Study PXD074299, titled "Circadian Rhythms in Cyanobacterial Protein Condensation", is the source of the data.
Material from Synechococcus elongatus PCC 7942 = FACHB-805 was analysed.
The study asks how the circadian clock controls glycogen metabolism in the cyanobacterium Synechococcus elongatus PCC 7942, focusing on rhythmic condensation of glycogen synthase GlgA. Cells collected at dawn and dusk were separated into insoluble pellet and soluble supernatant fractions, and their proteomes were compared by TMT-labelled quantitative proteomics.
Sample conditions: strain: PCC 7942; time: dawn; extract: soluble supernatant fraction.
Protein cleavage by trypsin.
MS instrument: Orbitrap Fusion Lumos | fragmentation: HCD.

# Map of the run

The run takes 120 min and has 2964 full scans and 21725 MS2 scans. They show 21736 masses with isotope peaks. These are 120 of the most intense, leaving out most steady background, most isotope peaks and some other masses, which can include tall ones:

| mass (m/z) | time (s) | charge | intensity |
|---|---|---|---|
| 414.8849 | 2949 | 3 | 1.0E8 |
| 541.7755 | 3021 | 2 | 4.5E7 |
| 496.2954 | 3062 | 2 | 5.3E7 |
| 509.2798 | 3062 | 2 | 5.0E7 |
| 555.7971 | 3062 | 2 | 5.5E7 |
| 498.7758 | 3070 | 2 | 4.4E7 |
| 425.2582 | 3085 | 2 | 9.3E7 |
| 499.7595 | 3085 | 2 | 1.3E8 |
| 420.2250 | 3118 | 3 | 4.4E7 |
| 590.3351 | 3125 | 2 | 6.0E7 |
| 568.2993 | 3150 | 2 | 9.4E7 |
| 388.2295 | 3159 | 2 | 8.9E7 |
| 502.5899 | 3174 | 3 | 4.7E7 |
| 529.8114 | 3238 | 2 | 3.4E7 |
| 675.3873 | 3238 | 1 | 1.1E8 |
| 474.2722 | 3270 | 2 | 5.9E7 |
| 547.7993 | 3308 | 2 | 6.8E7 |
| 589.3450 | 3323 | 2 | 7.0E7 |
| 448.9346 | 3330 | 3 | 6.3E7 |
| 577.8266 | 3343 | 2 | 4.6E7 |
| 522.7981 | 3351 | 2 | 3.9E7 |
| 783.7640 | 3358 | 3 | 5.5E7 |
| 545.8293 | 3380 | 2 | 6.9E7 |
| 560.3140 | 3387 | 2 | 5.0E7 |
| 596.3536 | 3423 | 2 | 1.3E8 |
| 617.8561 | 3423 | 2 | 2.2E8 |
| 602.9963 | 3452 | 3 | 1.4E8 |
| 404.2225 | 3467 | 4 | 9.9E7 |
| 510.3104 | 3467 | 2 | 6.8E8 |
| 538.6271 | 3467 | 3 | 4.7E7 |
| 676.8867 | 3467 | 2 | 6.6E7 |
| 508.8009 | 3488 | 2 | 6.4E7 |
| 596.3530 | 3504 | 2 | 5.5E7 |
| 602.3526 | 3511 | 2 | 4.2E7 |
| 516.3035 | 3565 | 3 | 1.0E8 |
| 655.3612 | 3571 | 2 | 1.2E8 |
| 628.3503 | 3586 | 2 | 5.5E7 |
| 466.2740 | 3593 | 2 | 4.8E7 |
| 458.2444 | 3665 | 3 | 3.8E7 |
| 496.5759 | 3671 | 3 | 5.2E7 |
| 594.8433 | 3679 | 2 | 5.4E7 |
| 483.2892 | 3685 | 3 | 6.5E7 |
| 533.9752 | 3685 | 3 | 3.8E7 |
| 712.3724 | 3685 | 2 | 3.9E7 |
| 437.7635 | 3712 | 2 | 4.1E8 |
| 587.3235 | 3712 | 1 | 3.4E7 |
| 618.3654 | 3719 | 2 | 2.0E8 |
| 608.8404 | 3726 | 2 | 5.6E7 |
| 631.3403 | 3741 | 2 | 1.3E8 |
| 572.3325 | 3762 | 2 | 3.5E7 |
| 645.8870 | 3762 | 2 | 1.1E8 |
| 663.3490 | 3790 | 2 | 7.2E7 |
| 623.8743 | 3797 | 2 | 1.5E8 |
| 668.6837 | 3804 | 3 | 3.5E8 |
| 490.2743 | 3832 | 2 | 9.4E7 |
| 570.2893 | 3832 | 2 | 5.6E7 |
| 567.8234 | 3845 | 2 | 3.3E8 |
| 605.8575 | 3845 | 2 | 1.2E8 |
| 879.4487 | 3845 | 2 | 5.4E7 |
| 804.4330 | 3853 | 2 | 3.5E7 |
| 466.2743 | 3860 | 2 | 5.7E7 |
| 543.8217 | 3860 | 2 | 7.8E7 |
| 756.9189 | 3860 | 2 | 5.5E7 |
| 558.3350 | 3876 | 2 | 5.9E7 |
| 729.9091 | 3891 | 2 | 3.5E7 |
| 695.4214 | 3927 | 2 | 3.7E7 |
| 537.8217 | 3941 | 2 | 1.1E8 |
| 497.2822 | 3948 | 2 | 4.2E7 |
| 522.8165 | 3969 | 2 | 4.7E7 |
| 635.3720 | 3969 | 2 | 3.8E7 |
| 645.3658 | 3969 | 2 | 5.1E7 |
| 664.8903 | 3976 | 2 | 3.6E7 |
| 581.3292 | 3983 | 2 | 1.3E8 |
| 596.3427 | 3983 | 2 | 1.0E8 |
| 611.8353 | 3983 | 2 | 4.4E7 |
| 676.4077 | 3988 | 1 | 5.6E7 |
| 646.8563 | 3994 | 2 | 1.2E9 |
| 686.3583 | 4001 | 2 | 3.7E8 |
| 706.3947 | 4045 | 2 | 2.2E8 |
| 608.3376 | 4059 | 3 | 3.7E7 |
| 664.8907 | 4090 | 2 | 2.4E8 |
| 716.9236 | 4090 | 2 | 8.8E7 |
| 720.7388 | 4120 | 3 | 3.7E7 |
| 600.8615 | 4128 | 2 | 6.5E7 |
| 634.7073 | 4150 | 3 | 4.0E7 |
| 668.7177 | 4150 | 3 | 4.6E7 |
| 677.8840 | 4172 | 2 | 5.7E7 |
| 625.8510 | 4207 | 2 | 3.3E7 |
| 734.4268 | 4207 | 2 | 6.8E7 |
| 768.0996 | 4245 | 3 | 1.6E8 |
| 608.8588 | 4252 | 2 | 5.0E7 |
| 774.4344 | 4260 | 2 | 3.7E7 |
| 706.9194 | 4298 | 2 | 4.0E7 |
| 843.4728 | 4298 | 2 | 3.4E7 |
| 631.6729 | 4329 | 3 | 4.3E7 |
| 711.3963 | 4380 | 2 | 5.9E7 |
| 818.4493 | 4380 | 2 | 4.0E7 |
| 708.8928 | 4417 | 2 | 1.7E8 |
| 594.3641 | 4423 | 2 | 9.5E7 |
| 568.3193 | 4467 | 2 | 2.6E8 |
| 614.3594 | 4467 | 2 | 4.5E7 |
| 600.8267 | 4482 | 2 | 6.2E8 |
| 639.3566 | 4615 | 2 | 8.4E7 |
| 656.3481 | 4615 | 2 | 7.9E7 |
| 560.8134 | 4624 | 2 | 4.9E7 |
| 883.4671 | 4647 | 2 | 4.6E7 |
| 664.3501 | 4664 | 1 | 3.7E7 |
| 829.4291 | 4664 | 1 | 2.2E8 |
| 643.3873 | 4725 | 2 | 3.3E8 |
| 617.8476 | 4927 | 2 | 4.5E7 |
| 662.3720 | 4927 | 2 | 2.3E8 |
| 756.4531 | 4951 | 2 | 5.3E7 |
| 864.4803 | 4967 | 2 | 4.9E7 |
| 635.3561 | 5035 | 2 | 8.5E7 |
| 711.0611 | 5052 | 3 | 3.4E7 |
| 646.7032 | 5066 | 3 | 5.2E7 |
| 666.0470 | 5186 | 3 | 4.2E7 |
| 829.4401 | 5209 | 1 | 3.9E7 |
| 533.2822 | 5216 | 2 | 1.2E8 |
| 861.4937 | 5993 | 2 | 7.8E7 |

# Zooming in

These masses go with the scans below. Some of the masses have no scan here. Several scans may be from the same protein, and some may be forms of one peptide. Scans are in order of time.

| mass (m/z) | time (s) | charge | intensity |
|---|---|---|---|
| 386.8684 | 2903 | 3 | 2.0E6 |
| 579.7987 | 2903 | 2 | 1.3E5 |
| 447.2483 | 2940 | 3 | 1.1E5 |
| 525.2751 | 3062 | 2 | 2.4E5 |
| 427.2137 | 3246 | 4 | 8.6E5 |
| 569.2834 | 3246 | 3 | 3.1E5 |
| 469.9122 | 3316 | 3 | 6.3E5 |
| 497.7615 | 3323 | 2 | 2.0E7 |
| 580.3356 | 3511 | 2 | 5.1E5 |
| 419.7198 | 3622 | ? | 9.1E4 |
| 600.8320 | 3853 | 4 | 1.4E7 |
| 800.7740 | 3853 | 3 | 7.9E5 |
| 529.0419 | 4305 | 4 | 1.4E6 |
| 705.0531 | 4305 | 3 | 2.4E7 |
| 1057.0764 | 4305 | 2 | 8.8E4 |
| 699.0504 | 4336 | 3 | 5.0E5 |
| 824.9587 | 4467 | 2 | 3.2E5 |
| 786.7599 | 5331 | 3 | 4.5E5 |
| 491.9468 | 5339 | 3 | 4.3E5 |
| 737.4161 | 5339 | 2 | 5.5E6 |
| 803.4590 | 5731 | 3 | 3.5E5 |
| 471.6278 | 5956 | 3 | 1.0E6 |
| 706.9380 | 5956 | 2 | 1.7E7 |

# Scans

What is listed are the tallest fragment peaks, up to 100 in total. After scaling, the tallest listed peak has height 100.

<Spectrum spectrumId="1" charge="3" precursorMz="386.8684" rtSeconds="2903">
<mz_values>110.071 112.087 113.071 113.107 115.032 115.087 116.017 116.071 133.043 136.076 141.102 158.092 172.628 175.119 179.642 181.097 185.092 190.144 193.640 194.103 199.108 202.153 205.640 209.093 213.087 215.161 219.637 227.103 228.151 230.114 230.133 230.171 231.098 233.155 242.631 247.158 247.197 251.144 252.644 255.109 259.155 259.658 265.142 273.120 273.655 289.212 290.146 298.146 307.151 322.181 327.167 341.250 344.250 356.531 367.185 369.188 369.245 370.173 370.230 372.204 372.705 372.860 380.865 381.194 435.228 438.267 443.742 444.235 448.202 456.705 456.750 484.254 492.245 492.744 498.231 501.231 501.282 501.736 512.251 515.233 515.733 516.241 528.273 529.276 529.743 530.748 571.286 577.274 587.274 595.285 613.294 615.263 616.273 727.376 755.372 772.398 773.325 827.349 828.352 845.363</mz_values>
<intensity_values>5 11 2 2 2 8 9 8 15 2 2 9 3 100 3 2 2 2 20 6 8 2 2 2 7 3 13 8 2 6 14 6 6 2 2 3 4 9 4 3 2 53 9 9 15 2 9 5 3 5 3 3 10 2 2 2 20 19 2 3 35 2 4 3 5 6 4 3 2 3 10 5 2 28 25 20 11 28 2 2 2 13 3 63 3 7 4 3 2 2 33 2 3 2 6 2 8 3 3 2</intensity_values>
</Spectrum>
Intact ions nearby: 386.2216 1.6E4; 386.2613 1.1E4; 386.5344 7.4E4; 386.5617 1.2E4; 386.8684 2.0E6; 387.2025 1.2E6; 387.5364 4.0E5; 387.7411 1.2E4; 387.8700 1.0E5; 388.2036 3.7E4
Candidate sequences:
#1 [TMT6plex]-RC[Carbamidomethyl]PEPDR (confidence 99%)
From: Creatininase (Synpcc7942_0665, Q31QH2)
Ions assigned: 112.087 -> imm(R-NH3); 133.043 -> imm(C(cam)); 158.092 -> y1-NH3+; 175.119 -> y1+; 185.092 -> internal PD-CO; 193.640 -> b1++; 194.103 -> y3++; 199.108 -> internal PE-CO; 209.093 -> internal PE-H2O; 213.087 -> internal PD; 227.103 -> internal PE; 230.171 -> intact tag; 265.142 -> b2-NH3++; 273.120 -> y2-NH3+; 273.655 -> b2++; 290.146 -> y2+; 298.146 -> y5-H2O++; 307.151 -> y5++; 322.181 -> b3++; 369.188 -> y3-H2O+; 370.173 -> y3-NH3+; 380.865 -> precursor-H2O+++; 381.194 -> precursor-NH3+++; 435.228 -> b5++; 492.744 -> b6++; 498.231 -> y4-H2O+; 516.241 -> y4+; 529.276 -> b2-NH3+; 595.285 -> y5-H2O+; 613.294 -> y5+; 755.372 -> b4-NH3+; 772.398 -> b4+; 773.325 -> y6+

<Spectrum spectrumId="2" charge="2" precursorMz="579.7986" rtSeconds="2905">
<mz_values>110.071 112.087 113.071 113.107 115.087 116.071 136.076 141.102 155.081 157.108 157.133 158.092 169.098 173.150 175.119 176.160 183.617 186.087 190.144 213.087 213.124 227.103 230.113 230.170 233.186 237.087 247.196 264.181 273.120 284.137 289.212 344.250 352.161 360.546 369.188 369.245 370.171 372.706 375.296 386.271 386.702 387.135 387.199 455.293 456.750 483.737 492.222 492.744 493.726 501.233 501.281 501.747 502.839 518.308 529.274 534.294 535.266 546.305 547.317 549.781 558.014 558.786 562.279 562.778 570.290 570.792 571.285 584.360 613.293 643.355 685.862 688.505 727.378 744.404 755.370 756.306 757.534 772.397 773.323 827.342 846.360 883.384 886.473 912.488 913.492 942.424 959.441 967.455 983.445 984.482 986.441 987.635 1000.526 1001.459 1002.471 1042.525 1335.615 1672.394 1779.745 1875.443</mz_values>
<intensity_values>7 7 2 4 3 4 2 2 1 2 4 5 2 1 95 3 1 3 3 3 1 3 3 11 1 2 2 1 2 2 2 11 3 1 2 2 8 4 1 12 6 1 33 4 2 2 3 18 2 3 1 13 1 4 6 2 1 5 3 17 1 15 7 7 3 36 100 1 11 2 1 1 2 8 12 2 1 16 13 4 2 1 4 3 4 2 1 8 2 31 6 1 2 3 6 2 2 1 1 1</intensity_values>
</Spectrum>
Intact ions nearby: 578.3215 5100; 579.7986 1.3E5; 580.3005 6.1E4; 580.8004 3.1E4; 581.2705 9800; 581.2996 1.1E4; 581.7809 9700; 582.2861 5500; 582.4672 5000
The same neutral mass as scan 1, in a different charge state and at about the same time. The peaks in common include that scan's b4+, b6++, y1+, y5+ and y6+.
Candidate sequences:
#1 [TMT6plex]-RC[Carbamidomethyl]PEPDR (confidence 95%)
From: Creatininase (Synpcc7942_0665, Q31QH2)
Ions assigned: 112.087 -> imm(R-NH3); 157.108 -> y1-H2O+; 158.092 -> y1-NH3+; 175.119 -> y1+; 213.087 -> internal PD; 227.103 -> internal PE; 230.170 -> intact tag; 273.120 -> y2-NH3+; 369.188 -> y3-H2O+; 370.171 -> y3-NH3+; 386.271 -> b1+; 386.702 -> b4++; 387.135 -> internal C[Carbamidomethyl]PE; 387.199 -> y3+; 483.737 -> b6-H2O++; 492.744 -> b6++; 518.308 -> a2+; 529.274 -> b2-NH3+; 546.305 -> b2+; 547.317 -> b2+ iso1; 570.792 -> precursor-H2O++; 571.285 -> precursor-NH3++; 613.293 -> y5+; 643.355 -> b3+; 744.404 -> a4+; 755.370 -> b4-NH3+; 756.306 -> y6-NH3+; 772.397 -> b4+; 773.323 -> y6+; 967.455 -> b6-NH3+; 984.482 -> b6+

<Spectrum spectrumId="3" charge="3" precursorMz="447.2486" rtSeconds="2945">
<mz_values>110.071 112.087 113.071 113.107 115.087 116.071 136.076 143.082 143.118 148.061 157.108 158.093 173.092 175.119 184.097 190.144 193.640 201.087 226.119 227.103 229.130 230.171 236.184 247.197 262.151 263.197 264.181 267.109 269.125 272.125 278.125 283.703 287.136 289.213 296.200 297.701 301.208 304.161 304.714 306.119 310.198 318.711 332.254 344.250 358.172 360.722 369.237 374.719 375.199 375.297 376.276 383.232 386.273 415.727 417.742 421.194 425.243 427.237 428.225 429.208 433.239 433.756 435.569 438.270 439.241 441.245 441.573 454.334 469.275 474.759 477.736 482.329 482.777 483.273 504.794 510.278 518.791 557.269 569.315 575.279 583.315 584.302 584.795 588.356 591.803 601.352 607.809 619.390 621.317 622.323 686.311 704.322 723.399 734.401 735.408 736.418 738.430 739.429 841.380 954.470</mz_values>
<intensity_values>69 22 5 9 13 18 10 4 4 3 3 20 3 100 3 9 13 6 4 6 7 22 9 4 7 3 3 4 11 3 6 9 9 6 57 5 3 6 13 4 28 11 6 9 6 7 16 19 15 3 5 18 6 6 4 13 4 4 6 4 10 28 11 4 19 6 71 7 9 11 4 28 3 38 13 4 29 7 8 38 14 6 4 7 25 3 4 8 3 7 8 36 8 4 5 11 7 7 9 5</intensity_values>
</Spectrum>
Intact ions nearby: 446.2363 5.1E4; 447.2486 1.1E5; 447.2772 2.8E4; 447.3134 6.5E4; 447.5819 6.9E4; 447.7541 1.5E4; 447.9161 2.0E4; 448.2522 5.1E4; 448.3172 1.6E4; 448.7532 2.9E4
Candidate sequences:
#1 [TMT6plex]-RLHEEAAER (confidence 99%)
From: VCBS repeat-containing protein (Synpcc7942_0769, Q31Q68)
Ions assigned: 110.071 -> imm(H); 112.087 -> imm(R-NH3); 115.087 -> internal AA-CO; 143.082 -> internal AA; 157.108 -> y1-H2O+; 158.093 -> y1-NH3+; 173.092 -> internal EA-CO; 175.119 -> y1+; 193.640 -> b1++; 201.087 -> internal EA; 230.171 -> intact tag; 267.109 -> internal HE; 272.125 -> internal EAA; 287.136 -> y2-NH3+; 304.161 -> y2+; 310.198 -> b3-NH3++; 318.711 -> b3++; 358.172 -> y3-NH3+; 374.719 -> b4-NH3++; 375.199 -> y3+; 383.232 -> b4++; 386.273 -> b1+; 421.194 -> y7++; 428.225 -> y4-H2O+; 429.208 -> y4-NH3+; 439.241 -> b5-NH3++; 441.245 -> precursor-H2O+++; 441.573 -> precursor-NH3+++; 474.759 -> b6-NH3++; 477.736 -> y8++; 482.329 -> b2-NH3+; 483.273 -> b6++; 510.278 -> b7-NH3++; 518.791 -> b7++; 557.269 -> y5-H2O+; 575.279 -> y5+; 583.315 -> b8++; 619.390 -> b3-NH3+; 686.311 -> y6-H2O+; 704.322 -> y6+; 841.380 -> y7+; 954.470 -> y8+

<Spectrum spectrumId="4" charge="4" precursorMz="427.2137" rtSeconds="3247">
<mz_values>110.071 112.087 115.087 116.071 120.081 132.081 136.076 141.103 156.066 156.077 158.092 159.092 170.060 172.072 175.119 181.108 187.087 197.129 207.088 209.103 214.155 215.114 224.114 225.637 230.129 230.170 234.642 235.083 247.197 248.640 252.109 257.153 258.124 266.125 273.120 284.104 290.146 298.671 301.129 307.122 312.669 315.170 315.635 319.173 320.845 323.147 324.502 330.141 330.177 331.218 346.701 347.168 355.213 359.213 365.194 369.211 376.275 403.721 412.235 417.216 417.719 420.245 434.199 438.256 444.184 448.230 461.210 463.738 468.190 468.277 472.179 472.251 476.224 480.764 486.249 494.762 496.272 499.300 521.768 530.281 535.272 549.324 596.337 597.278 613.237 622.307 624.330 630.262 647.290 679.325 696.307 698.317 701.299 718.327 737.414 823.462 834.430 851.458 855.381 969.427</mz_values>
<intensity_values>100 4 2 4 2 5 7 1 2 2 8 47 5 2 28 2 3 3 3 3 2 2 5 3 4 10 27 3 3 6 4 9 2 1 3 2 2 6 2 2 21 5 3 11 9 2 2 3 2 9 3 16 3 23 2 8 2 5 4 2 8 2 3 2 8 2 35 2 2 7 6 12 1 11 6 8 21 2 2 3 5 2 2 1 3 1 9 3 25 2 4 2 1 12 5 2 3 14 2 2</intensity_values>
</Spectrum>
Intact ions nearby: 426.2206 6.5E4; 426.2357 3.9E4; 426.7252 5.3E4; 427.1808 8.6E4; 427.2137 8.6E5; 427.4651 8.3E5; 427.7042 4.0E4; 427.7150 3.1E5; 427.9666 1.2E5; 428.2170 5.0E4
Candidate sequences:
#1 [TMT6plex]-EHQLNHAWNGDR (confidence 99%)
From: Cold shock protein (Synpcc7942_1911, Q31LX8)
Ions assigned: 110.071 -> imm(H); 112.087 -> imm(R-NH3); 158.092 -> y1-NH3+; 159.092 -> imm(W); 172.072 -> internal NG; 175.119 -> y1+; 181.108 -> internal HA-CO; 209.103 -> internal HA; 224.114 -> internal NH-CO; 230.129 -> internal AW-CO; 230.170 -> intact tag; 248.640 -> b2++; 252.109 -> internal NH; 258.124 -> internal AW; 266.125 -> internal HQ; 273.120 -> y2-NH3+; 290.146 -> y2+; 301.129 -> internal WN; 312.669 -> b3++; 315.635 -> y5-NH3++; 323.147 -> internal NHA; 330.141 -> y3-NH3+; 330.177 -> b6+++; 331.218 -> a1+; 347.168 -> y3+; 359.213 -> b1+; 365.194 -> internal LNH; 369.211 -> b4++; 417.719 -> b5-NH3++; 444.184 -> y4-NH3+; 461.210 -> y4+; 468.277 -> a2+; 486.249 -> b6-NH3++; 494.762 -> b6++; 496.272 -> b2+; 521.768 -> b7-NH3++; 530.281 -> b7++; 596.337 -> a3+; 597.278 -> y10-NH3++; 624.330 -> b3+; 630.262 -> y5-NH3+; 647.290 -> y5+; 701.299 -> y6-NH3+; 718.327 -> y6+; 737.414 -> b4+; 823.462 -> a5+; 834.430 -> b5-NH3+; 851.458 -> b5+; 855.381 -> y7+; 969.427 -> y8+

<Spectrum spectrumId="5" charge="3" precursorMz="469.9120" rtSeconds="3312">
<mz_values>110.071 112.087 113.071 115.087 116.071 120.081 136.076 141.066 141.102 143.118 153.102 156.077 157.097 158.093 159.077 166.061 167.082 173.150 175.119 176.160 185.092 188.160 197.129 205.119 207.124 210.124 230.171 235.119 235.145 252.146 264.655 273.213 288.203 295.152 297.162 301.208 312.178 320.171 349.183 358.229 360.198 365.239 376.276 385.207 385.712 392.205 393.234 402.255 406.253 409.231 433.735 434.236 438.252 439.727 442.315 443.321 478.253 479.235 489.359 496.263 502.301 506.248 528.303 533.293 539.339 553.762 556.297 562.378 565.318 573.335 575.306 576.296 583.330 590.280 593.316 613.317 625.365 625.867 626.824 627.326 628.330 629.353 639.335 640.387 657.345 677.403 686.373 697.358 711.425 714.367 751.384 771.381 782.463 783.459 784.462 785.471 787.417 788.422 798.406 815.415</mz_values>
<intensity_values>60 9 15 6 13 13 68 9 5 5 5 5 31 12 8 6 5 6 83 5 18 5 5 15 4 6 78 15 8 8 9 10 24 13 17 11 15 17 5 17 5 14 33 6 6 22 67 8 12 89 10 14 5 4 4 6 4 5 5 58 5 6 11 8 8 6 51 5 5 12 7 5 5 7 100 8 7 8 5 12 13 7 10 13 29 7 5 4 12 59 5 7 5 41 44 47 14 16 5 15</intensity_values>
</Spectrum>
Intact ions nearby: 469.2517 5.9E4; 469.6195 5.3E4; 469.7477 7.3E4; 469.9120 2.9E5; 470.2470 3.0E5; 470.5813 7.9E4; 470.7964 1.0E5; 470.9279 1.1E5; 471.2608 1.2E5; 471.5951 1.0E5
Candidate sequences:
#1 [TMT6plex]-YYTGTPSPHR (confidence 99%)
From: Isocitrate dehydrogenase [NADP] (Synpcc7942_1719, Q31MH0)
Ions assigned: 110.071 -> imm(H); 112.087 -> imm(R-NH3); 136.076 -> imm(Y); 141.066 -> internal TG-H2O; 157.097 -> internal PS-CO; 158.093 -> y1-NH3+; 159.077 -> internal TG; 167.082 -> internal PS-H2O; 175.119 -> y1+; 185.092 -> internal PS; 205.119 -> y3++; 207.124 -> internal PH-CO; 230.171 -> intact tag; 235.119 -> internal PH; 295.152 -> y2-NH3+; 297.162 -> y5++; 312.178 -> y2+; 365.239 -> a1+; 392.205 -> y3-NH3+; 393.234 -> b1+; 409.231 -> y3+; 478.253 -> y4-H2O+; 479.235 -> y4-NH3+; 496.263 -> y4+; 528.303 -> a2+; 556.297 -> b2+; 575.306 -> y5-H2O+; 593.316 -> y5+; 629.353 -> a3+; 639.335 -> b3-H2O+; 657.345 -> b3+; 686.373 -> a4+; 714.367 -> b4+; 751.384 -> y7+; 787.417 -> a5+; 815.415 -> b5+

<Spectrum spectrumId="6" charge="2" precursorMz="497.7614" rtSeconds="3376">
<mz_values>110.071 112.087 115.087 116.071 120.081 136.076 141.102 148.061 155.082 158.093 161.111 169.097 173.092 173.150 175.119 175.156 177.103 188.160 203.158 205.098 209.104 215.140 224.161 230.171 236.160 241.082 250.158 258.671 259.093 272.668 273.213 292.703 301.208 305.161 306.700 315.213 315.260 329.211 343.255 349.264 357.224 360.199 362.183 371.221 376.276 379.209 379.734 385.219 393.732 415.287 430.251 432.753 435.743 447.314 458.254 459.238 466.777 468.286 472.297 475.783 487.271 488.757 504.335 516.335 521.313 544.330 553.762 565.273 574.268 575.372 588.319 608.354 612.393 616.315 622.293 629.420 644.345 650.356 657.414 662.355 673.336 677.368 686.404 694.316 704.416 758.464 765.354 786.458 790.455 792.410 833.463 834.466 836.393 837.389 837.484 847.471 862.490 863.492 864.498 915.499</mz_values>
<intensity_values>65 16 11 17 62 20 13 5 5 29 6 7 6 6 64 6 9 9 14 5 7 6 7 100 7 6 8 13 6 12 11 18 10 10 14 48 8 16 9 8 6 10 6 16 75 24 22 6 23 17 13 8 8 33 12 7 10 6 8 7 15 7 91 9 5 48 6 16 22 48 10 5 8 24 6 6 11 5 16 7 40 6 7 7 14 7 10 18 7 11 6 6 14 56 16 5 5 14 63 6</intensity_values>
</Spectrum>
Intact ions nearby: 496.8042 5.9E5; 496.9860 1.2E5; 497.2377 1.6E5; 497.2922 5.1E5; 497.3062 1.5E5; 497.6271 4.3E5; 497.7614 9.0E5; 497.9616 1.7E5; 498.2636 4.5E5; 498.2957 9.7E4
Candidate sequences:
#1 [TMT6plex]-AEGEGFR (confidence 99%)
From: Cold shock protein (Synpcc7942_1911, Q31LX8)
Ions assigned: 112.087 -> imm(R-NH3); 120.081 -> imm(F); 158.093 -> y1-NH3+; 175.119 -> y1+; 230.171 -> intact tag; 273.213 -> a1+; 301.208 -> b1+; 305.161 -> y2-NH3+; 362.183 -> y3-NH3+; 379.209 -> y3+; 430.251 -> b2+; 487.271 -> b3+; 488.757 -> precursor-H2O++; 565.273 -> y5+; 588.319 -> a4+; 616.315 -> b4+; 673.336 -> b5+; 694.316 -> y6+

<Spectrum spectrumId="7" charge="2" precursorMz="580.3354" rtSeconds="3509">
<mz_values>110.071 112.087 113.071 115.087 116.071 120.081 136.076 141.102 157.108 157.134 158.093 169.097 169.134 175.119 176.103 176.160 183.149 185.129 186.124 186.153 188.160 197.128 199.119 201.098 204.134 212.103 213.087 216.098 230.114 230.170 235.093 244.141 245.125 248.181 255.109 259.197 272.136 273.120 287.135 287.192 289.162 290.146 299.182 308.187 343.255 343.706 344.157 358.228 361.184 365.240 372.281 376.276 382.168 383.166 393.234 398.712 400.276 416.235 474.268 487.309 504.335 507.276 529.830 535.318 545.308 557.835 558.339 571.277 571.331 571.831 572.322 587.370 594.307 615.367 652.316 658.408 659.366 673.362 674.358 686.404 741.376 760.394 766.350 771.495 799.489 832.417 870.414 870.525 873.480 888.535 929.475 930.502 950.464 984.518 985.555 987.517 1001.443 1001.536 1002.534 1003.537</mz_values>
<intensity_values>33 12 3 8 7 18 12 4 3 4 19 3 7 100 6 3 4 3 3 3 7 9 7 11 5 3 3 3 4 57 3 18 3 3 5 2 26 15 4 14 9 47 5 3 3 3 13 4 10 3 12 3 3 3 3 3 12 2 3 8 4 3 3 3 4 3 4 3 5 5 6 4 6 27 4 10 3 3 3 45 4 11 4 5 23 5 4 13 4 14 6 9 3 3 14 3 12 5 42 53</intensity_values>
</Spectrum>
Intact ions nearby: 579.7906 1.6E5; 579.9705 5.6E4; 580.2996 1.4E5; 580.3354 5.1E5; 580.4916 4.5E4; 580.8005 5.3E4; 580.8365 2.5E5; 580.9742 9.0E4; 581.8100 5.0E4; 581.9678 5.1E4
Candidate sequences:
#1 [TMT6plex]-GISQAIAN[Deamidated]R (confidence 99%)
From: Isocitrate dehydrogenase [NADP] (Synpcc7942_1719, Q31MH0)
Ions assigned: 112.087 -> imm(R-NH3); 157.108 -> y1-H2O+; 157.134 -> internal AI-CO; 158.093 -> y1-NH3+; 175.119 -> y1+; 185.129 -> internal AI; 216.098 -> internal SQ; 230.170 -> intact tag; 259.197 -> a1+; 272.136 -> y2-H2O+; 273.120 -> y2-NH3+; 287.135 -> internal SQA; 287.192 -> b1+; 290.146 -> y2+; 344.157 -> y3-NH3+; 361.184 -> y3+; 372.281 -> a2+; 400.276 -> b2+; 474.268 -> y4+; 487.309 -> b3+; 545.308 -> y5+; 571.331 -> precursor-H2O++; 571.831 -> precursor-H2O++ iso1; 587.370 -> a4+; 615.367 -> b4+; 658.408 -> a5+; 673.362 -> y6+; 686.404 -> b5+; 760.394 -> y7+; 771.495 -> a6+; 799.489 -> b6+; 870.525 -> b7+; 873.480 -> y8+; 985.555 -> b8+

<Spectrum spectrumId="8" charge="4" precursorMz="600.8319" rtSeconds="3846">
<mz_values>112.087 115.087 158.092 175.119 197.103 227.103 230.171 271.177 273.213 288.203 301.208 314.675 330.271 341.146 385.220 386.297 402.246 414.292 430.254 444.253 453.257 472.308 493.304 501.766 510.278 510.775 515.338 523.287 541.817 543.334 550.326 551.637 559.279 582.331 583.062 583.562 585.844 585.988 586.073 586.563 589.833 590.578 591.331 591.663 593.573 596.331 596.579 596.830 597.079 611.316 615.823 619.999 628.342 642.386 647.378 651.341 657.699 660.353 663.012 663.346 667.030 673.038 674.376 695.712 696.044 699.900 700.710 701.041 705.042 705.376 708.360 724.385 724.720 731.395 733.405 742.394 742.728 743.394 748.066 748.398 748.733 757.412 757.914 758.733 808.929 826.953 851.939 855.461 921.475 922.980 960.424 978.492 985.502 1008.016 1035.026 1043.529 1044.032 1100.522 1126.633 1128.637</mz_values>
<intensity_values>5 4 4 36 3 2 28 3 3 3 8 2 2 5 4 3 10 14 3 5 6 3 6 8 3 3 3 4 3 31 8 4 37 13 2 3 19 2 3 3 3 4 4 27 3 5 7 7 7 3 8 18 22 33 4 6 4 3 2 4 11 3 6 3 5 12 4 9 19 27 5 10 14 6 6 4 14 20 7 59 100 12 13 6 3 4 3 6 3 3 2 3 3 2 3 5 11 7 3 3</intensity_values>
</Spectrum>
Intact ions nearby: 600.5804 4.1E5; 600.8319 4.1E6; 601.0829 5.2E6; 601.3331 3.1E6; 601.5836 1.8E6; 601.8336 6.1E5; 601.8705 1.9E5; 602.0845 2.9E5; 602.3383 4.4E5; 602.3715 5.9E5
Candidate sequences:
#1 [TMT6plex]-AIEMGRDDLANK[TMT6plex]PENIR (confidence 99%)
From: Elongation factor Ts (tsf, Q31K58)
Ions assigned: 112.087 -> imm(R-NH3); 158.092 -> y1-NH3+; 175.119 -> y1+; 227.103 -> internal PE; 230.171 -> intact tag; 271.177 -> y2-NH3+; 273.213 -> a1+; 288.203 -> y2+; 301.208 -> b1+; 314.675 -> y5++; 341.146 -> internal PEN; 385.220 -> y3-NH3+; 386.297 -> a2+; 402.246 -> y3+; 414.292 -> b2+; 444.253 -> b6++; 472.308 -> internal NK[TMT6plex]; 493.304 -> y6++; 501.766 -> b7++; 515.338 -> a3+; 541.817 -> y7-NH3++; 543.334 -> b3+; 550.326 -> y7++; 559.279 -> b8++; 585.844 -> y8++; 591.663 -> b12+++; 596.331 -> precursor-H2O++++; 596.579 -> precursor-NH3++++; 596.830 -> precursor-NH3++++ iso1; 597.079 -> precursor-NH3++++ iso2; 611.316 -> y5-NH3+; 615.823 -> b9++; 619.999 -> y14+++; 628.342 -> y5+; 642.386 -> y9++; 651.341 -> b10++; 663.012 -> y15+++; 663.346 -> y15+++ iso1; 667.030 -> b14+++; 674.376 -> b4+; 699.900 -> y10++; 700.710 -> y16+++; 701.041 -> y16+++ iso1; 705.042 -> b15+++; 705.376 -> b15+++ iso1; 708.360 -> b11++; 731.395 -> b5+; 757.412 -> y11++; 757.914 -> y11++ iso1; 826.953 -> y12-NH3++; 855.461 -> y13-NH3++; 985.502 -> b7-NH3+; 1100.522 -> b8-NH3+

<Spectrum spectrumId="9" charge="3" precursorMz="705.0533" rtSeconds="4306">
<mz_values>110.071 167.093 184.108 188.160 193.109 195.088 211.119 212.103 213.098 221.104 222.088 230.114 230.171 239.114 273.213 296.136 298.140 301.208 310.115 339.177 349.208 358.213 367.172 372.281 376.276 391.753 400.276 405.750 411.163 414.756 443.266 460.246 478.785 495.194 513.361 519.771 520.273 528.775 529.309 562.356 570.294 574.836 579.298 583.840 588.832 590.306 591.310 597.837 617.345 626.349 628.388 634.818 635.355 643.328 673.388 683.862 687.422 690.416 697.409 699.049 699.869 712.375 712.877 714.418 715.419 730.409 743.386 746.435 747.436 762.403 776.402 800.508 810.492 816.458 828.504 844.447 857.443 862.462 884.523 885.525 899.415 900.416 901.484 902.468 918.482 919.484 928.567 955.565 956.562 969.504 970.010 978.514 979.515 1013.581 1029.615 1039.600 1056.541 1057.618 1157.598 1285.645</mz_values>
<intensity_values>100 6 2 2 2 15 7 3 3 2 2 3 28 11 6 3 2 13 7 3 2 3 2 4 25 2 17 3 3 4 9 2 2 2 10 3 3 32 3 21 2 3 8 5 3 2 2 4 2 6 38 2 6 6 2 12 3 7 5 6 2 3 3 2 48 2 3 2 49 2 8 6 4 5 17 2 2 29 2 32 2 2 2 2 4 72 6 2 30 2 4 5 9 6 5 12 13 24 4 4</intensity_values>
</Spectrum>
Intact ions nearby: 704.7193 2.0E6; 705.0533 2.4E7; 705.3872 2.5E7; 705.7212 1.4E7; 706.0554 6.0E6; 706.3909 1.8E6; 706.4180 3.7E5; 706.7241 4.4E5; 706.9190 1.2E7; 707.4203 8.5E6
Candidate sequences:
#1 [TMT6plex]-AVLDSIGATHGN[Deamidated]GQWK[TMT6plex] (confidence 99%)
From: Isocitrate dehydrogenase [NADP] (Synpcc7942_1719, Q31MH0)
Ions assigned: 110.071 -> imm(H); 167.093 -> internal HG-CO; 195.088 -> internal HG; 211.119 -> internal TH-CO; 212.103 -> internal GAT-H2O; 221.104 -> internal TH-H2O; 230.114 -> internal GAT; 230.171 -> intact tag; 239.114 -> internal TH; 273.213 -> a1+; 296.136 -> internal THG; 301.208 -> b1+; 310.115 -> internal HGN[Deamidated]; 367.172 -> internal GATH; 372.281 -> a2+; 376.276 -> y1+; 400.276 -> b2+; 411.163 -> internal THGN[Deamidated]; 460.246 -> y6++; 513.361 -> b3+; 528.775 -> y7++; 562.356 -> y2+; 570.294 -> y8-H2O++; 579.298 -> y8++; 588.832 -> b10-H2O++; 597.837 -> b10++; 617.345 -> b11-H2O++; 626.349 -> b11++; 628.388 -> b4+; 634.818 -> y10-NH3++; 643.328 -> y10++; 673.388 -> y3-NH3+; 683.862 -> b12++; 687.422 -> a5+; 690.416 -> y3+; 697.409 -> b5-H2O+; 699.049 -> precursor-H2O+++; 699.869 -> y11++; 712.375 -> b13++; 712.877 -> b13++ iso1; 715.419 -> b5+; 730.409 -> y4-NH3+; 743.386 -> y12++; 747.436 -> y4+; 776.402 -> b14++; 800.508 -> a6+; 810.492 -> b6-H2O+; 828.504 -> b6+; 857.443 -> y14++; 862.462 -> y5+; 885.525 -> b7+; 919.484 -> y6+; 928.567 -> a8+; 956.562 -> b8+; 1029.615 -> a9+; 1039.600 -> b9-H2O+; 1056.541 -> y7+; 1057.618 -> b9+; 1157.598 -> y8+; 1285.645 -> y10+

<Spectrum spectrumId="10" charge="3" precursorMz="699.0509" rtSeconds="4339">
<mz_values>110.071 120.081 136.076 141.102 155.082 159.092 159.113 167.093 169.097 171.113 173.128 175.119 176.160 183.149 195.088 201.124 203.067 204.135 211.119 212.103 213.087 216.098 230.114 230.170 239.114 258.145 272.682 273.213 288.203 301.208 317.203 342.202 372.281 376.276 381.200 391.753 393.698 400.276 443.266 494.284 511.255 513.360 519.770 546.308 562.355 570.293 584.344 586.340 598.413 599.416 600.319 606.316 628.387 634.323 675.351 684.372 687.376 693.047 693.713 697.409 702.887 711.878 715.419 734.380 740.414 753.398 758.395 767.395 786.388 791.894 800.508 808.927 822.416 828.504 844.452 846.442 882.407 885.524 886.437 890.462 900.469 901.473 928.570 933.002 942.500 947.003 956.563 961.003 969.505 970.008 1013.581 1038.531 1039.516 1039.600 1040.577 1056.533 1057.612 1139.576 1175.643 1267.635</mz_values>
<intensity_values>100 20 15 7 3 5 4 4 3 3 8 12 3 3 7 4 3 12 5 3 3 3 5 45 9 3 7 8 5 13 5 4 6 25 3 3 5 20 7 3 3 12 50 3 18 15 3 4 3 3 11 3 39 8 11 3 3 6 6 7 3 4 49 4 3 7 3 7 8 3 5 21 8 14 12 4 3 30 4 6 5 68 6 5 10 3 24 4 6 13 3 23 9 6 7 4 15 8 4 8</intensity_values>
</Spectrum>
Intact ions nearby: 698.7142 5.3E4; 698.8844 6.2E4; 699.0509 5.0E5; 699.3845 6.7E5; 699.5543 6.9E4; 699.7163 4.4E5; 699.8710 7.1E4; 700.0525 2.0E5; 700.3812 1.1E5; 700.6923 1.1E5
Compared with scan 9, the neutral mass is about 18.01 Da lighter. Recurring here: that scan's b4+, b5+, b6+, b7+, b8+, b9+, y1+ and y2+. Shifted by that mass, divided by the ion's charge: that scan's b14++ to 767.395, y5+ to 844.452, y6+ to 901.473, y7+ to 1038.531, y7++ to 519.770.
Candidate sequences:
#1 [TMT6plex]-AVLDSIGATHGNGQ[Ammonia-loss]WK[TMT6plex] (confidence 60%)
#2 [TMT6plex]-AVLDSIGATHGN[Ammonia-loss]GQWK[TMT6plex] (confidence 25%)
The fragments leave the site open.
From: Isocitrate dehydrogenase [NADP] (Synpcc7942_1719, Q31MH0)
Ions assigned, assuming the first: 110.071 -> imm(H); 159.092 -> imm(W); 167.093 -> internal HG-CO; 171.113 -> internal IG; 173.128 -> internal SI-CO; 195.088 -> internal HG; 201.124 -> internal SI; 203.067 -> internal DS; 211.119 -> internal TH-CO; 212.103 -> internal GAT-H2O; 230.114 -> internal GAT; 230.170 -> intact tag; 239.114 -> internal TH; 258.145 -> internal SIG; 273.213 -> a1+; 301.208 -> b1+; 372.281 -> a2+; 376.276 -> y1+; 400.276 -> b2+; 511.255 -> y7-NH3++; 513.360 -> b3+; 519.770 -> y7++; 562.355 -> y2+; 570.293 -> y8++; 628.387 -> b4+; 634.323 -> y10++; 693.047 -> precursor-H2O+++; 697.409 -> b5-H2O+; 711.878 -> b13++; 715.419 -> b5+; 734.380 -> y12++; 758.395 -> b14-H2O++; 767.395 -> b14++; 791.894 -> y13++; 800.508 -> a6+; 828.504 -> b6+; 844.452 -> y5+; 885.524 -> b7+; 901.473 -> y6+; 928.570 -> a8+; 956.563 -> b8+; 1038.531 -> y7+; 1039.600 -> b9-H2O+; 1057.612 -> b9+; 1139.576 -> y8+; 1267.635 -> y10+

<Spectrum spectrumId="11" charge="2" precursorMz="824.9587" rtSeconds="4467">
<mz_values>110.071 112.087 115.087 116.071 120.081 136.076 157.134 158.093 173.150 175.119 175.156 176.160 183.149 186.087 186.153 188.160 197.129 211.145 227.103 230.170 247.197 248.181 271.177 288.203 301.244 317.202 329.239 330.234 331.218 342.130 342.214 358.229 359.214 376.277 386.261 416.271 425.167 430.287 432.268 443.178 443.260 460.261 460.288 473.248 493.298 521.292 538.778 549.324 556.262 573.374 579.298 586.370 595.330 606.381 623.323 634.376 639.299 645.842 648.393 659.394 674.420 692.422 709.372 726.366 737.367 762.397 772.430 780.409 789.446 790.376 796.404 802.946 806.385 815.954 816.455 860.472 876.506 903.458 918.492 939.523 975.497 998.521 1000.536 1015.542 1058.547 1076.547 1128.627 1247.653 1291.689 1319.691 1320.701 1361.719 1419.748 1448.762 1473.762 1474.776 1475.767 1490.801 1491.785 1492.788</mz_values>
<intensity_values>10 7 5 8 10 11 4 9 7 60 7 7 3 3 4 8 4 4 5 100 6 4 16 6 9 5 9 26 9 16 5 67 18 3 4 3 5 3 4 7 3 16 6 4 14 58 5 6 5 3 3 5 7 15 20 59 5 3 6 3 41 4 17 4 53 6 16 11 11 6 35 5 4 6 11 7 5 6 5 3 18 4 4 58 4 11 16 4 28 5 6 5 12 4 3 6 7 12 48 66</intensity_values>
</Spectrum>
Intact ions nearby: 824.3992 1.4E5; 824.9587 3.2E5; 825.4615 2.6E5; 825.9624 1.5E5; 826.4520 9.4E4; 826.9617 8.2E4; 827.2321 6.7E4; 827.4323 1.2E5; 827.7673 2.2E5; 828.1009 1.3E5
Candidate sequences:
#1 [TMT6plex]-QYLPEDTLTAIR (confidence 99%)
From: Isocitrate dehydrogenase [NADP] (Synpcc7942_1719, Q31MH0)
Ions assigned: 112.087 -> imm(R-NH3); 136.076 -> imm(Y); 158.093 -> y1-NH3+; 175.119 -> y1+; 183.149 -> internal LP-CO; 211.145 -> internal LP; 227.103 -> internal PE; 230.170 -> intact tag; 271.177 -> y2-NH3+; 288.203 -> y2+; 330.234 -> a1+; 342.130 -> internal PED; 342.214 -> y3-NH3+; 358.229 -> b1+; 443.178 -> internal PEDT; 443.260 -> y4-NH3+; 460.288 -> y4+; 493.298 -> a2+; 521.292 -> b2+; 556.262 -> internal PEDTL; 573.374 -> y5+; 606.381 -> a3+; 634.376 -> b3+; 674.420 -> y6+; 789.446 -> y7+; 815.954 -> precursor-H2O++; 816.455 -> precursor-H2O++ iso1; 860.472 -> b5+; 918.492 -> y8+; 975.497 -> b6+; 998.521 -> y9-NH3+; 1015.542 -> y9+; 1076.547 -> b7+; 1128.627 -> y10+; 1291.689 -> y11+; 1361.719 -> b10+

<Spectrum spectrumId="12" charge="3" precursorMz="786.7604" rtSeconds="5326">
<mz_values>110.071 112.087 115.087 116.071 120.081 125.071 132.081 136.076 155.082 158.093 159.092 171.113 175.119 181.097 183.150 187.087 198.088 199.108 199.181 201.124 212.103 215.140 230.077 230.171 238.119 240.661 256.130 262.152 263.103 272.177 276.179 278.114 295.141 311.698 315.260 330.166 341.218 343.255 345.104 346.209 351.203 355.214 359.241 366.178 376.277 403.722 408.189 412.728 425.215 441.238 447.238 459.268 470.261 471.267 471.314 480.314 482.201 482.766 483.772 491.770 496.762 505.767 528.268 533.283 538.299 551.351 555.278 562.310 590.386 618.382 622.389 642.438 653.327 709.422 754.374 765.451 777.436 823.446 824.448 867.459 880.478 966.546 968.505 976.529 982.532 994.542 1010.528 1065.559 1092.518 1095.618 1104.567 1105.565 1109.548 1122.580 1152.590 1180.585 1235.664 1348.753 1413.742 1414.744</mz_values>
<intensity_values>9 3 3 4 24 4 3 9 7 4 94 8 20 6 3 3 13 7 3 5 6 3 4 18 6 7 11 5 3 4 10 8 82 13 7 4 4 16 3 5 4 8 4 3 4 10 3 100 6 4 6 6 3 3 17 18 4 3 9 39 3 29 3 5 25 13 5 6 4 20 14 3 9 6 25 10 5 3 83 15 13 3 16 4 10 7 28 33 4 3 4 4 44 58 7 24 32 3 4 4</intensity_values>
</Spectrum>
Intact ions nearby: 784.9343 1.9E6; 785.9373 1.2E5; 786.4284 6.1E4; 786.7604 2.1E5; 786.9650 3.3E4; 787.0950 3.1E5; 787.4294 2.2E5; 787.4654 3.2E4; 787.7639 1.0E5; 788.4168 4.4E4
Candidate sequences:
#1 [TMT6plex]-IHAASDWILGPTLTDLYSR (confidence 99%)
From: Dihydroorotase (Synpcc7942_0486, Q31R01)
Ions assigned: 110.071 -> imm(H); 112.087 -> imm(R-NH3); 136.076 -> imm(Y); 155.082 -> internal GP; 158.093 -> y1-NH3+; 159.092 -> imm(W); 171.113 -> internal LG; 175.119 -> y1+; 181.097 -> internal PT-H2O; 199.108 -> internal PT; 215.140 -> internal TL; 230.171 -> intact tag; 238.119 -> internal GPT-H2O; 240.661 -> b2++; 256.130 -> internal GPT; 262.152 -> y2+; 276.179 -> b3++; 311.698 -> b4++; 315.260 -> a1+; 330.166 -> internal LTD; 343.255 -> b1+; 346.209 -> b5-H2O++; 355.214 -> b5++; 403.722 -> b6-H2O++; 408.189 -> y3-NH3+; 412.728 -> b6++; 425.215 -> y3+; 480.314 -> b2+; 496.762 -> b7-H2O++; 505.767 -> b7++; 528.268 -> internal PTLTD; 533.283 -> y9++; 538.299 -> y4+; 551.351 -> b3+; 562.310 -> b8++; 622.389 -> b4+; 653.327 -> y5+; 709.422 -> b5+; 754.374 -> y6+; 824.448 -> b6+; 867.459 -> y7+; 968.505 -> y8+; 982.532 -> a7+; 1010.528 -> b7+; 1065.559 -> y9+; 1104.567 -> y10-H2O+; 1105.565 -> y10-H2O+ iso1; 1122.580 -> y10+; 1235.664 -> y11+; 1348.753 -> y12+

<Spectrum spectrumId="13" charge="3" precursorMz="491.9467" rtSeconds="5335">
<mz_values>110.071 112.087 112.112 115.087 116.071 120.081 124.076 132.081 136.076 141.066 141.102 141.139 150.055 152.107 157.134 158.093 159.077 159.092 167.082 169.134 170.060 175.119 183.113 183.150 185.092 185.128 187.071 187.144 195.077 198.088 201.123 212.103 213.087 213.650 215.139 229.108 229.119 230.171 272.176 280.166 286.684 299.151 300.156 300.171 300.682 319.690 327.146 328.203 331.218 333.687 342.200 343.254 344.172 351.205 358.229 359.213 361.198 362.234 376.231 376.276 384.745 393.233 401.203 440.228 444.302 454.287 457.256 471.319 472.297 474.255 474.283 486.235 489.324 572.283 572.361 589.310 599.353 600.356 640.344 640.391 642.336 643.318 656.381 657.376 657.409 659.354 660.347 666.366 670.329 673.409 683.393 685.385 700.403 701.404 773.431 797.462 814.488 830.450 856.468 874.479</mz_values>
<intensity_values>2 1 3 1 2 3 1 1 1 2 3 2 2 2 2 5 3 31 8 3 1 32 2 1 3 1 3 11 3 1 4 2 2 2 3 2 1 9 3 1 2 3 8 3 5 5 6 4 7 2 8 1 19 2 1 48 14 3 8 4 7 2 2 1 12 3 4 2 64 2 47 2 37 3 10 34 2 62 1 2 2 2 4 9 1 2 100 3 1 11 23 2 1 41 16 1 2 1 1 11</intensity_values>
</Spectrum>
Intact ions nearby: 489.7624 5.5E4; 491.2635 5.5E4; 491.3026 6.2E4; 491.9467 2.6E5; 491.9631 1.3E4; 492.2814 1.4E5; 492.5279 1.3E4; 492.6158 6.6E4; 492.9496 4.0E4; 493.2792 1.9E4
Candidate sequences:
#1 [TMT6plex]-ELQTIADLWR (confidence 99%)
From: Cold shock protein (Synpcc7942_1911, Q31LX8)
Ions assigned: 112.087 -> imm(R-NH3); 157.134 -> internal IA-CO; 158.093 -> y1-NH3+; 159.077 -> internal AD-CO; 159.092 -> imm(W); 175.119 -> y1+; 185.128 -> internal IA; 187.071 -> internal AD; 187.144 -> internal TI-CO; 201.123 -> internal DL-CO; 215.139 -> internal TI; 229.119 -> internal DL; 230.171 -> intact tag; 272.176 -> internal LW-CO; 300.156 -> internal IAD; 300.171 -> internal LW; 331.218 -> a1+; 344.172 -> y2-NH3+; 359.213 -> b1+; 361.198 -> y2+; 401.203 -> internal TIAD; 444.302 -> a2+; 454.287 -> b2-H2O+; 457.256 -> y3-NH3+; 472.297 -> b2+; 474.283 -> y3+; 486.235 -> internal ADLW; 572.283 -> y4-NH3+; 572.361 -> a3+; 589.310 -> y4+; 600.356 -> b3+; 642.336 -> y5-H2O+; 643.318 -> y5-NH3+; 660.347 -> y5+; 673.409 -> a4+; 683.393 -> b4-H2O+; 701.404 -> b4+; 773.431 -> y6+; 797.462 -> b5-NH3+; 814.488 -> b5+; 856.468 -> y7-H2O+; 874.479 -> y7+

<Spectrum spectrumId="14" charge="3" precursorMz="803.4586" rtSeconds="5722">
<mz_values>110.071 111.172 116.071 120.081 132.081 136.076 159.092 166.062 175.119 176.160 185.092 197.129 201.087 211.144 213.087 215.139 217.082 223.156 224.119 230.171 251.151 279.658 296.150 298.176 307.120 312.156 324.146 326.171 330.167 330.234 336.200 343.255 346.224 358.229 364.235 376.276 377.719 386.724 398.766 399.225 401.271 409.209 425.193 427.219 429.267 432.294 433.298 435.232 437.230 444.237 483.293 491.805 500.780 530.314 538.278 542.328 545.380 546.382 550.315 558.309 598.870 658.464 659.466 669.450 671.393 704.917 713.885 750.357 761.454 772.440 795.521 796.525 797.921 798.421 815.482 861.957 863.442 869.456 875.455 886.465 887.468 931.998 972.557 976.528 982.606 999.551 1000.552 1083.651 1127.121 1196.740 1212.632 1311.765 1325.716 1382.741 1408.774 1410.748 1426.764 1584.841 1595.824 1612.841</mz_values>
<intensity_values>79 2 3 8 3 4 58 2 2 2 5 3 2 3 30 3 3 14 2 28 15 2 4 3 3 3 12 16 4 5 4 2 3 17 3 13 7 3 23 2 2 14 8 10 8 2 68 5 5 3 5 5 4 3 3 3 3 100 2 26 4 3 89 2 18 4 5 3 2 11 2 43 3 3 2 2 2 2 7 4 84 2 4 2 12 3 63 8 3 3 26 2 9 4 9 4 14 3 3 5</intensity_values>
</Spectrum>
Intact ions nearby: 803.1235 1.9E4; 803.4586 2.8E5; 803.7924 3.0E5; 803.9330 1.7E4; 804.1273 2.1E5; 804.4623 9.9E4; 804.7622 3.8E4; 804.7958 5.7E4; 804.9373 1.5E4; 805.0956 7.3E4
Candidate sequences:
#1 [TMT6plex]-QAELTDLPDLTWHLLGK[TMT6plex] (confidence 99%)
From: Pyridoxal phosphate homeostasis protein (Synpcc7942_2060, Q31LH9)
Ions assigned: 110.071 -> imm(H); 159.092 -> imm(W); 185.092 -> internal PD-CO; 197.129 -> internal LT-H2O; 201.087 -> internal AE; 211.144 -> internal LP; 213.087 -> internal PD; 215.139 -> internal LT; 217.082 -> internal TD; 223.156 -> internal HL-CO; 230.171 -> intact tag; 251.151 -> internal HL; 296.150 -> internal WH-CO; 312.156 -> internal LTD-H2O; 324.146 -> internal WH; 326.171 -> internal DLP; 330.167 -> internal LTD; 330.234 -> y4++; 358.229 -> b1+; 364.235 -> internal HLL; 376.276 -> y1+; 398.766 -> y5++; 401.271 -> a2+; 425.193 -> internal TWH; 427.219 -> internal TDLP; 429.267 -> b2+; 433.298 -> y2+; 437.230 -> internal WHL; 483.293 -> y6-NH3++; 491.805 -> y6++; 530.314 -> a3+; 538.278 -> internal LTWH; 542.328 -> y7++; 546.382 -> y3+; 550.315 -> internal WHLL; 558.309 -> b3+; 598.870 -> y8++; 659.466 -> y4+; 671.393 -> b4+; 704.917 -> y10++; 750.357 -> internal PDLTWH; 761.454 -> y11++; 772.440 -> b5+; 796.525 -> y5+; 875.455 -> b13++; 887.468 -> b6+; 931.998 -> b14++; 972.557 -> a7+; 982.606 -> y6+; 1000.552 -> b7+; 1083.651 -> y7+; 1196.740 -> y8+; 1212.632 -> b9+; 1311.765 -> y9+; 1325.716 -> b10+; 1426.764 -> b11+; 1584.841 -> a12+; 1595.824 -> b12-NH3+; 1612.841 -> b12+

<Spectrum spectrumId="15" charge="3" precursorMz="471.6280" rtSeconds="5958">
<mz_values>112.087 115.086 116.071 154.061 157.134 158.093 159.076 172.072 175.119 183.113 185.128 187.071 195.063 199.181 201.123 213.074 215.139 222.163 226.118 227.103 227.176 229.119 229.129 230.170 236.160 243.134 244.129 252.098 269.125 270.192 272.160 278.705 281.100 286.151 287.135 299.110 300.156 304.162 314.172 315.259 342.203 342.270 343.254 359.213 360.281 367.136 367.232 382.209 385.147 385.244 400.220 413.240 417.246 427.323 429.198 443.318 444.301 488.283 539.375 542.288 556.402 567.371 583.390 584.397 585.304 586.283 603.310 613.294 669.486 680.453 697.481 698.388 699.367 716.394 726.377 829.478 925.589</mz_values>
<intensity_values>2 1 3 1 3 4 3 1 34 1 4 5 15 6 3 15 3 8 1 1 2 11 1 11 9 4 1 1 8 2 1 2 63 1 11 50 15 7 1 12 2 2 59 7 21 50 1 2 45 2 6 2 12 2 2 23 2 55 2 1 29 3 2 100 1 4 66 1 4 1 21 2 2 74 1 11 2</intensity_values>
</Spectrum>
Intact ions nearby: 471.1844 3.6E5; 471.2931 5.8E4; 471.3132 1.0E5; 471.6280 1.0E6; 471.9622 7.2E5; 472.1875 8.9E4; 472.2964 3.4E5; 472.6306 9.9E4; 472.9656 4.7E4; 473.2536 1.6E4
Candidate sequences:
#1 [TMT6plex]-LQIILDALER (confidence 99%)
From: Cold shock protein (Synpcc7942_1911, Q31LX8)
Ions assigned: 112.087 -> imm(R-NH3); 157.134 -> internal AL-CO; 158.093 -> y1-NH3+; 159.076 -> internal DA-CO; 175.119 -> y1+; 185.128 -> internal AL; 187.071 -> internal DA; 199.181 -> internal II-CO; 201.123 -> internal LD-CO; 215.139 -> internal LE-CO; 227.176 -> internal II; 229.119 -> internal LD; 230.170 -> intact tag; 243.134 -> internal LE; 286.151 -> y2-H2O+; 287.135 -> y2-NH3+; 300.156 -> internal LDA; 304.162 -> y2+; 314.172 -> internal ALE; 315.259 -> a1+; 342.203 -> internal ILD; 343.254 -> b1+; 400.220 -> y3-NH3+; 413.240 -> internal ILDA; 417.246 -> y3+; 429.198 -> internal DALE; 443.318 -> a2+; 488.283 -> y4+; 556.402 -> a3+; 567.371 -> b3-NH3+; 584.397 -> b3+; 585.304 -> y5-H2O+; 586.283 -> y5-NH3+; 603.310 -> y5+; 669.486 -> a4+; 680.453 -> b4-NH3+; 697.481 -> b4+; 698.388 -> y6-H2O+; 699.367 -> y6-NH3+; 716.394 -> y6+; 829.478 -> y7+; 925.589 -> b6+

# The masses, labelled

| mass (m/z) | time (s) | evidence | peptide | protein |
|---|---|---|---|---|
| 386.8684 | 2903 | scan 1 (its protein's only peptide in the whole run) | [TMT6plex]-RC[Carbamidomethyl]PEPDR | Creatininase (Q31QH2) (rests on one peptide) |
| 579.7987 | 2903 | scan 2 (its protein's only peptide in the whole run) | [TMT6plex]-RC[Carbamidomethyl]PEPDR | Creatininase (Q31QH2) (rests on one peptide) |
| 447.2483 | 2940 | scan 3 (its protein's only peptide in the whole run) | [TMT6plex]-RLHEEAAER | VCBS repeat-containing protein (Q31Q68) (rests on one peptide) |
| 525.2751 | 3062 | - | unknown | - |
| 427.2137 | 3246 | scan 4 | [TMT6plex]-EHQLNHAWNGDR | Cold shock protein (Q31LX8) |
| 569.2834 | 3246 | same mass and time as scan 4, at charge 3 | [TMT6plex]-EHQLNHAWNGDR | Cold shock protein (Q31LX8) |
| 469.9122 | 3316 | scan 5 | [TMT6plex]-YYTGTPSPHR | Isocitrate dehydrogenase [NADP] (Q31MH0) |
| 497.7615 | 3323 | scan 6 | [TMT6plex]-AEGEGFR | Cold shock protein (Q31LX8) |
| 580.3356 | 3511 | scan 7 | [TMT6plex]-GISQAIAN[Deamidated]R | Isocitrate dehydrogenase [NADP] (Q31MH0) |
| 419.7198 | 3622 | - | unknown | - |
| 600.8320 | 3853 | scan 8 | [TMT6plex]-AIEMGRDDLANK[TMT6plex]PENIR | tsf |
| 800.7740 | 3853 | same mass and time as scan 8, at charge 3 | [TMT6plex]-AIEMGRDDLANK[TMT6plex]PENIR | tsf |
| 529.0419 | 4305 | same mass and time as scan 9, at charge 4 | [TMT6plex]-AVLDSIGATHGN[Deamidated]GQWK[TMT6plex] | Isocitrate dehydrogenase [NADP] (Q31MH0) |
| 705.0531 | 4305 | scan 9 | [TMT6plex]-AVLDSIGATHGN[Deamidated]GQWK[TMT6plex] | Isocitrate dehydrogenase [NADP] (Q31MH0) |
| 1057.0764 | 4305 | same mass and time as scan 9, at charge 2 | [TMT6plex]-AVLDSIGATHGN[Deamidated]GQWK[TMT6plex] | Isocitrate dehydrogenase [NADP] (Q31MH0) |
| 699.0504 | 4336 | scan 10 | [TMT6plex]-AVLDSIGATHGNGQ[Ammonia-loss]WK[TMT6plex] (site uncertain) | Isocitrate dehydrogenase [NADP] (Q31MH0) |
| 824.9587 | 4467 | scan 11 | [TMT6plex]-QYLPEDTLTAIR | Isocitrate dehydrogenase [NADP] (Q31MH0) |
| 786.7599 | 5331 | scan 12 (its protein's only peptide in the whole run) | [TMT6plex]-IHAASDWILGPTLTDLYSR | Dihydroorotase (Q31R01) (rests on one peptide) |
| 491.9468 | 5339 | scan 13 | [TMT6plex]-ELQTIADLWR | Cold shock protein (Q31LX8) |
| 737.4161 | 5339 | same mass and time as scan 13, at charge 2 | [TMT6plex]-ELQTIADLWR | Cold shock protein (Q31LX8) |
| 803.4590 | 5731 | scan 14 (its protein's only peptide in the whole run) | [TMT6plex]-QAELTDLPDLTWHLLGK[TMT6plex] | Pyridoxal phosphate homeostasis protein (Q31LH9) (rests on one peptide) |
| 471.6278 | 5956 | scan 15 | [TMT6plex]-LQIILDALER | Cold shock protein (Q31LX8) |
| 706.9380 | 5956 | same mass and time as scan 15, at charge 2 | [TMT6plex]-LQIILDALER | Cold shock protein (Q31LX8) |

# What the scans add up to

- Scans 4, 6, 13 and 15: 4 peptides of Cold shock protein (Synpcc7942_1911, Q31LX8). These scans cover residues 38-47, 95-106, 144-150 and 392-401 of its 745 residues.
- Scans 5, 7, 9, 10 and 11: 4 peptides of Isocitrate dehydrogenase [NADP] (Synpcc7942_1719, Q31MH0). These scans cover residues 82-93, 133-142, 312-327 and 434-442 of its 475 residues.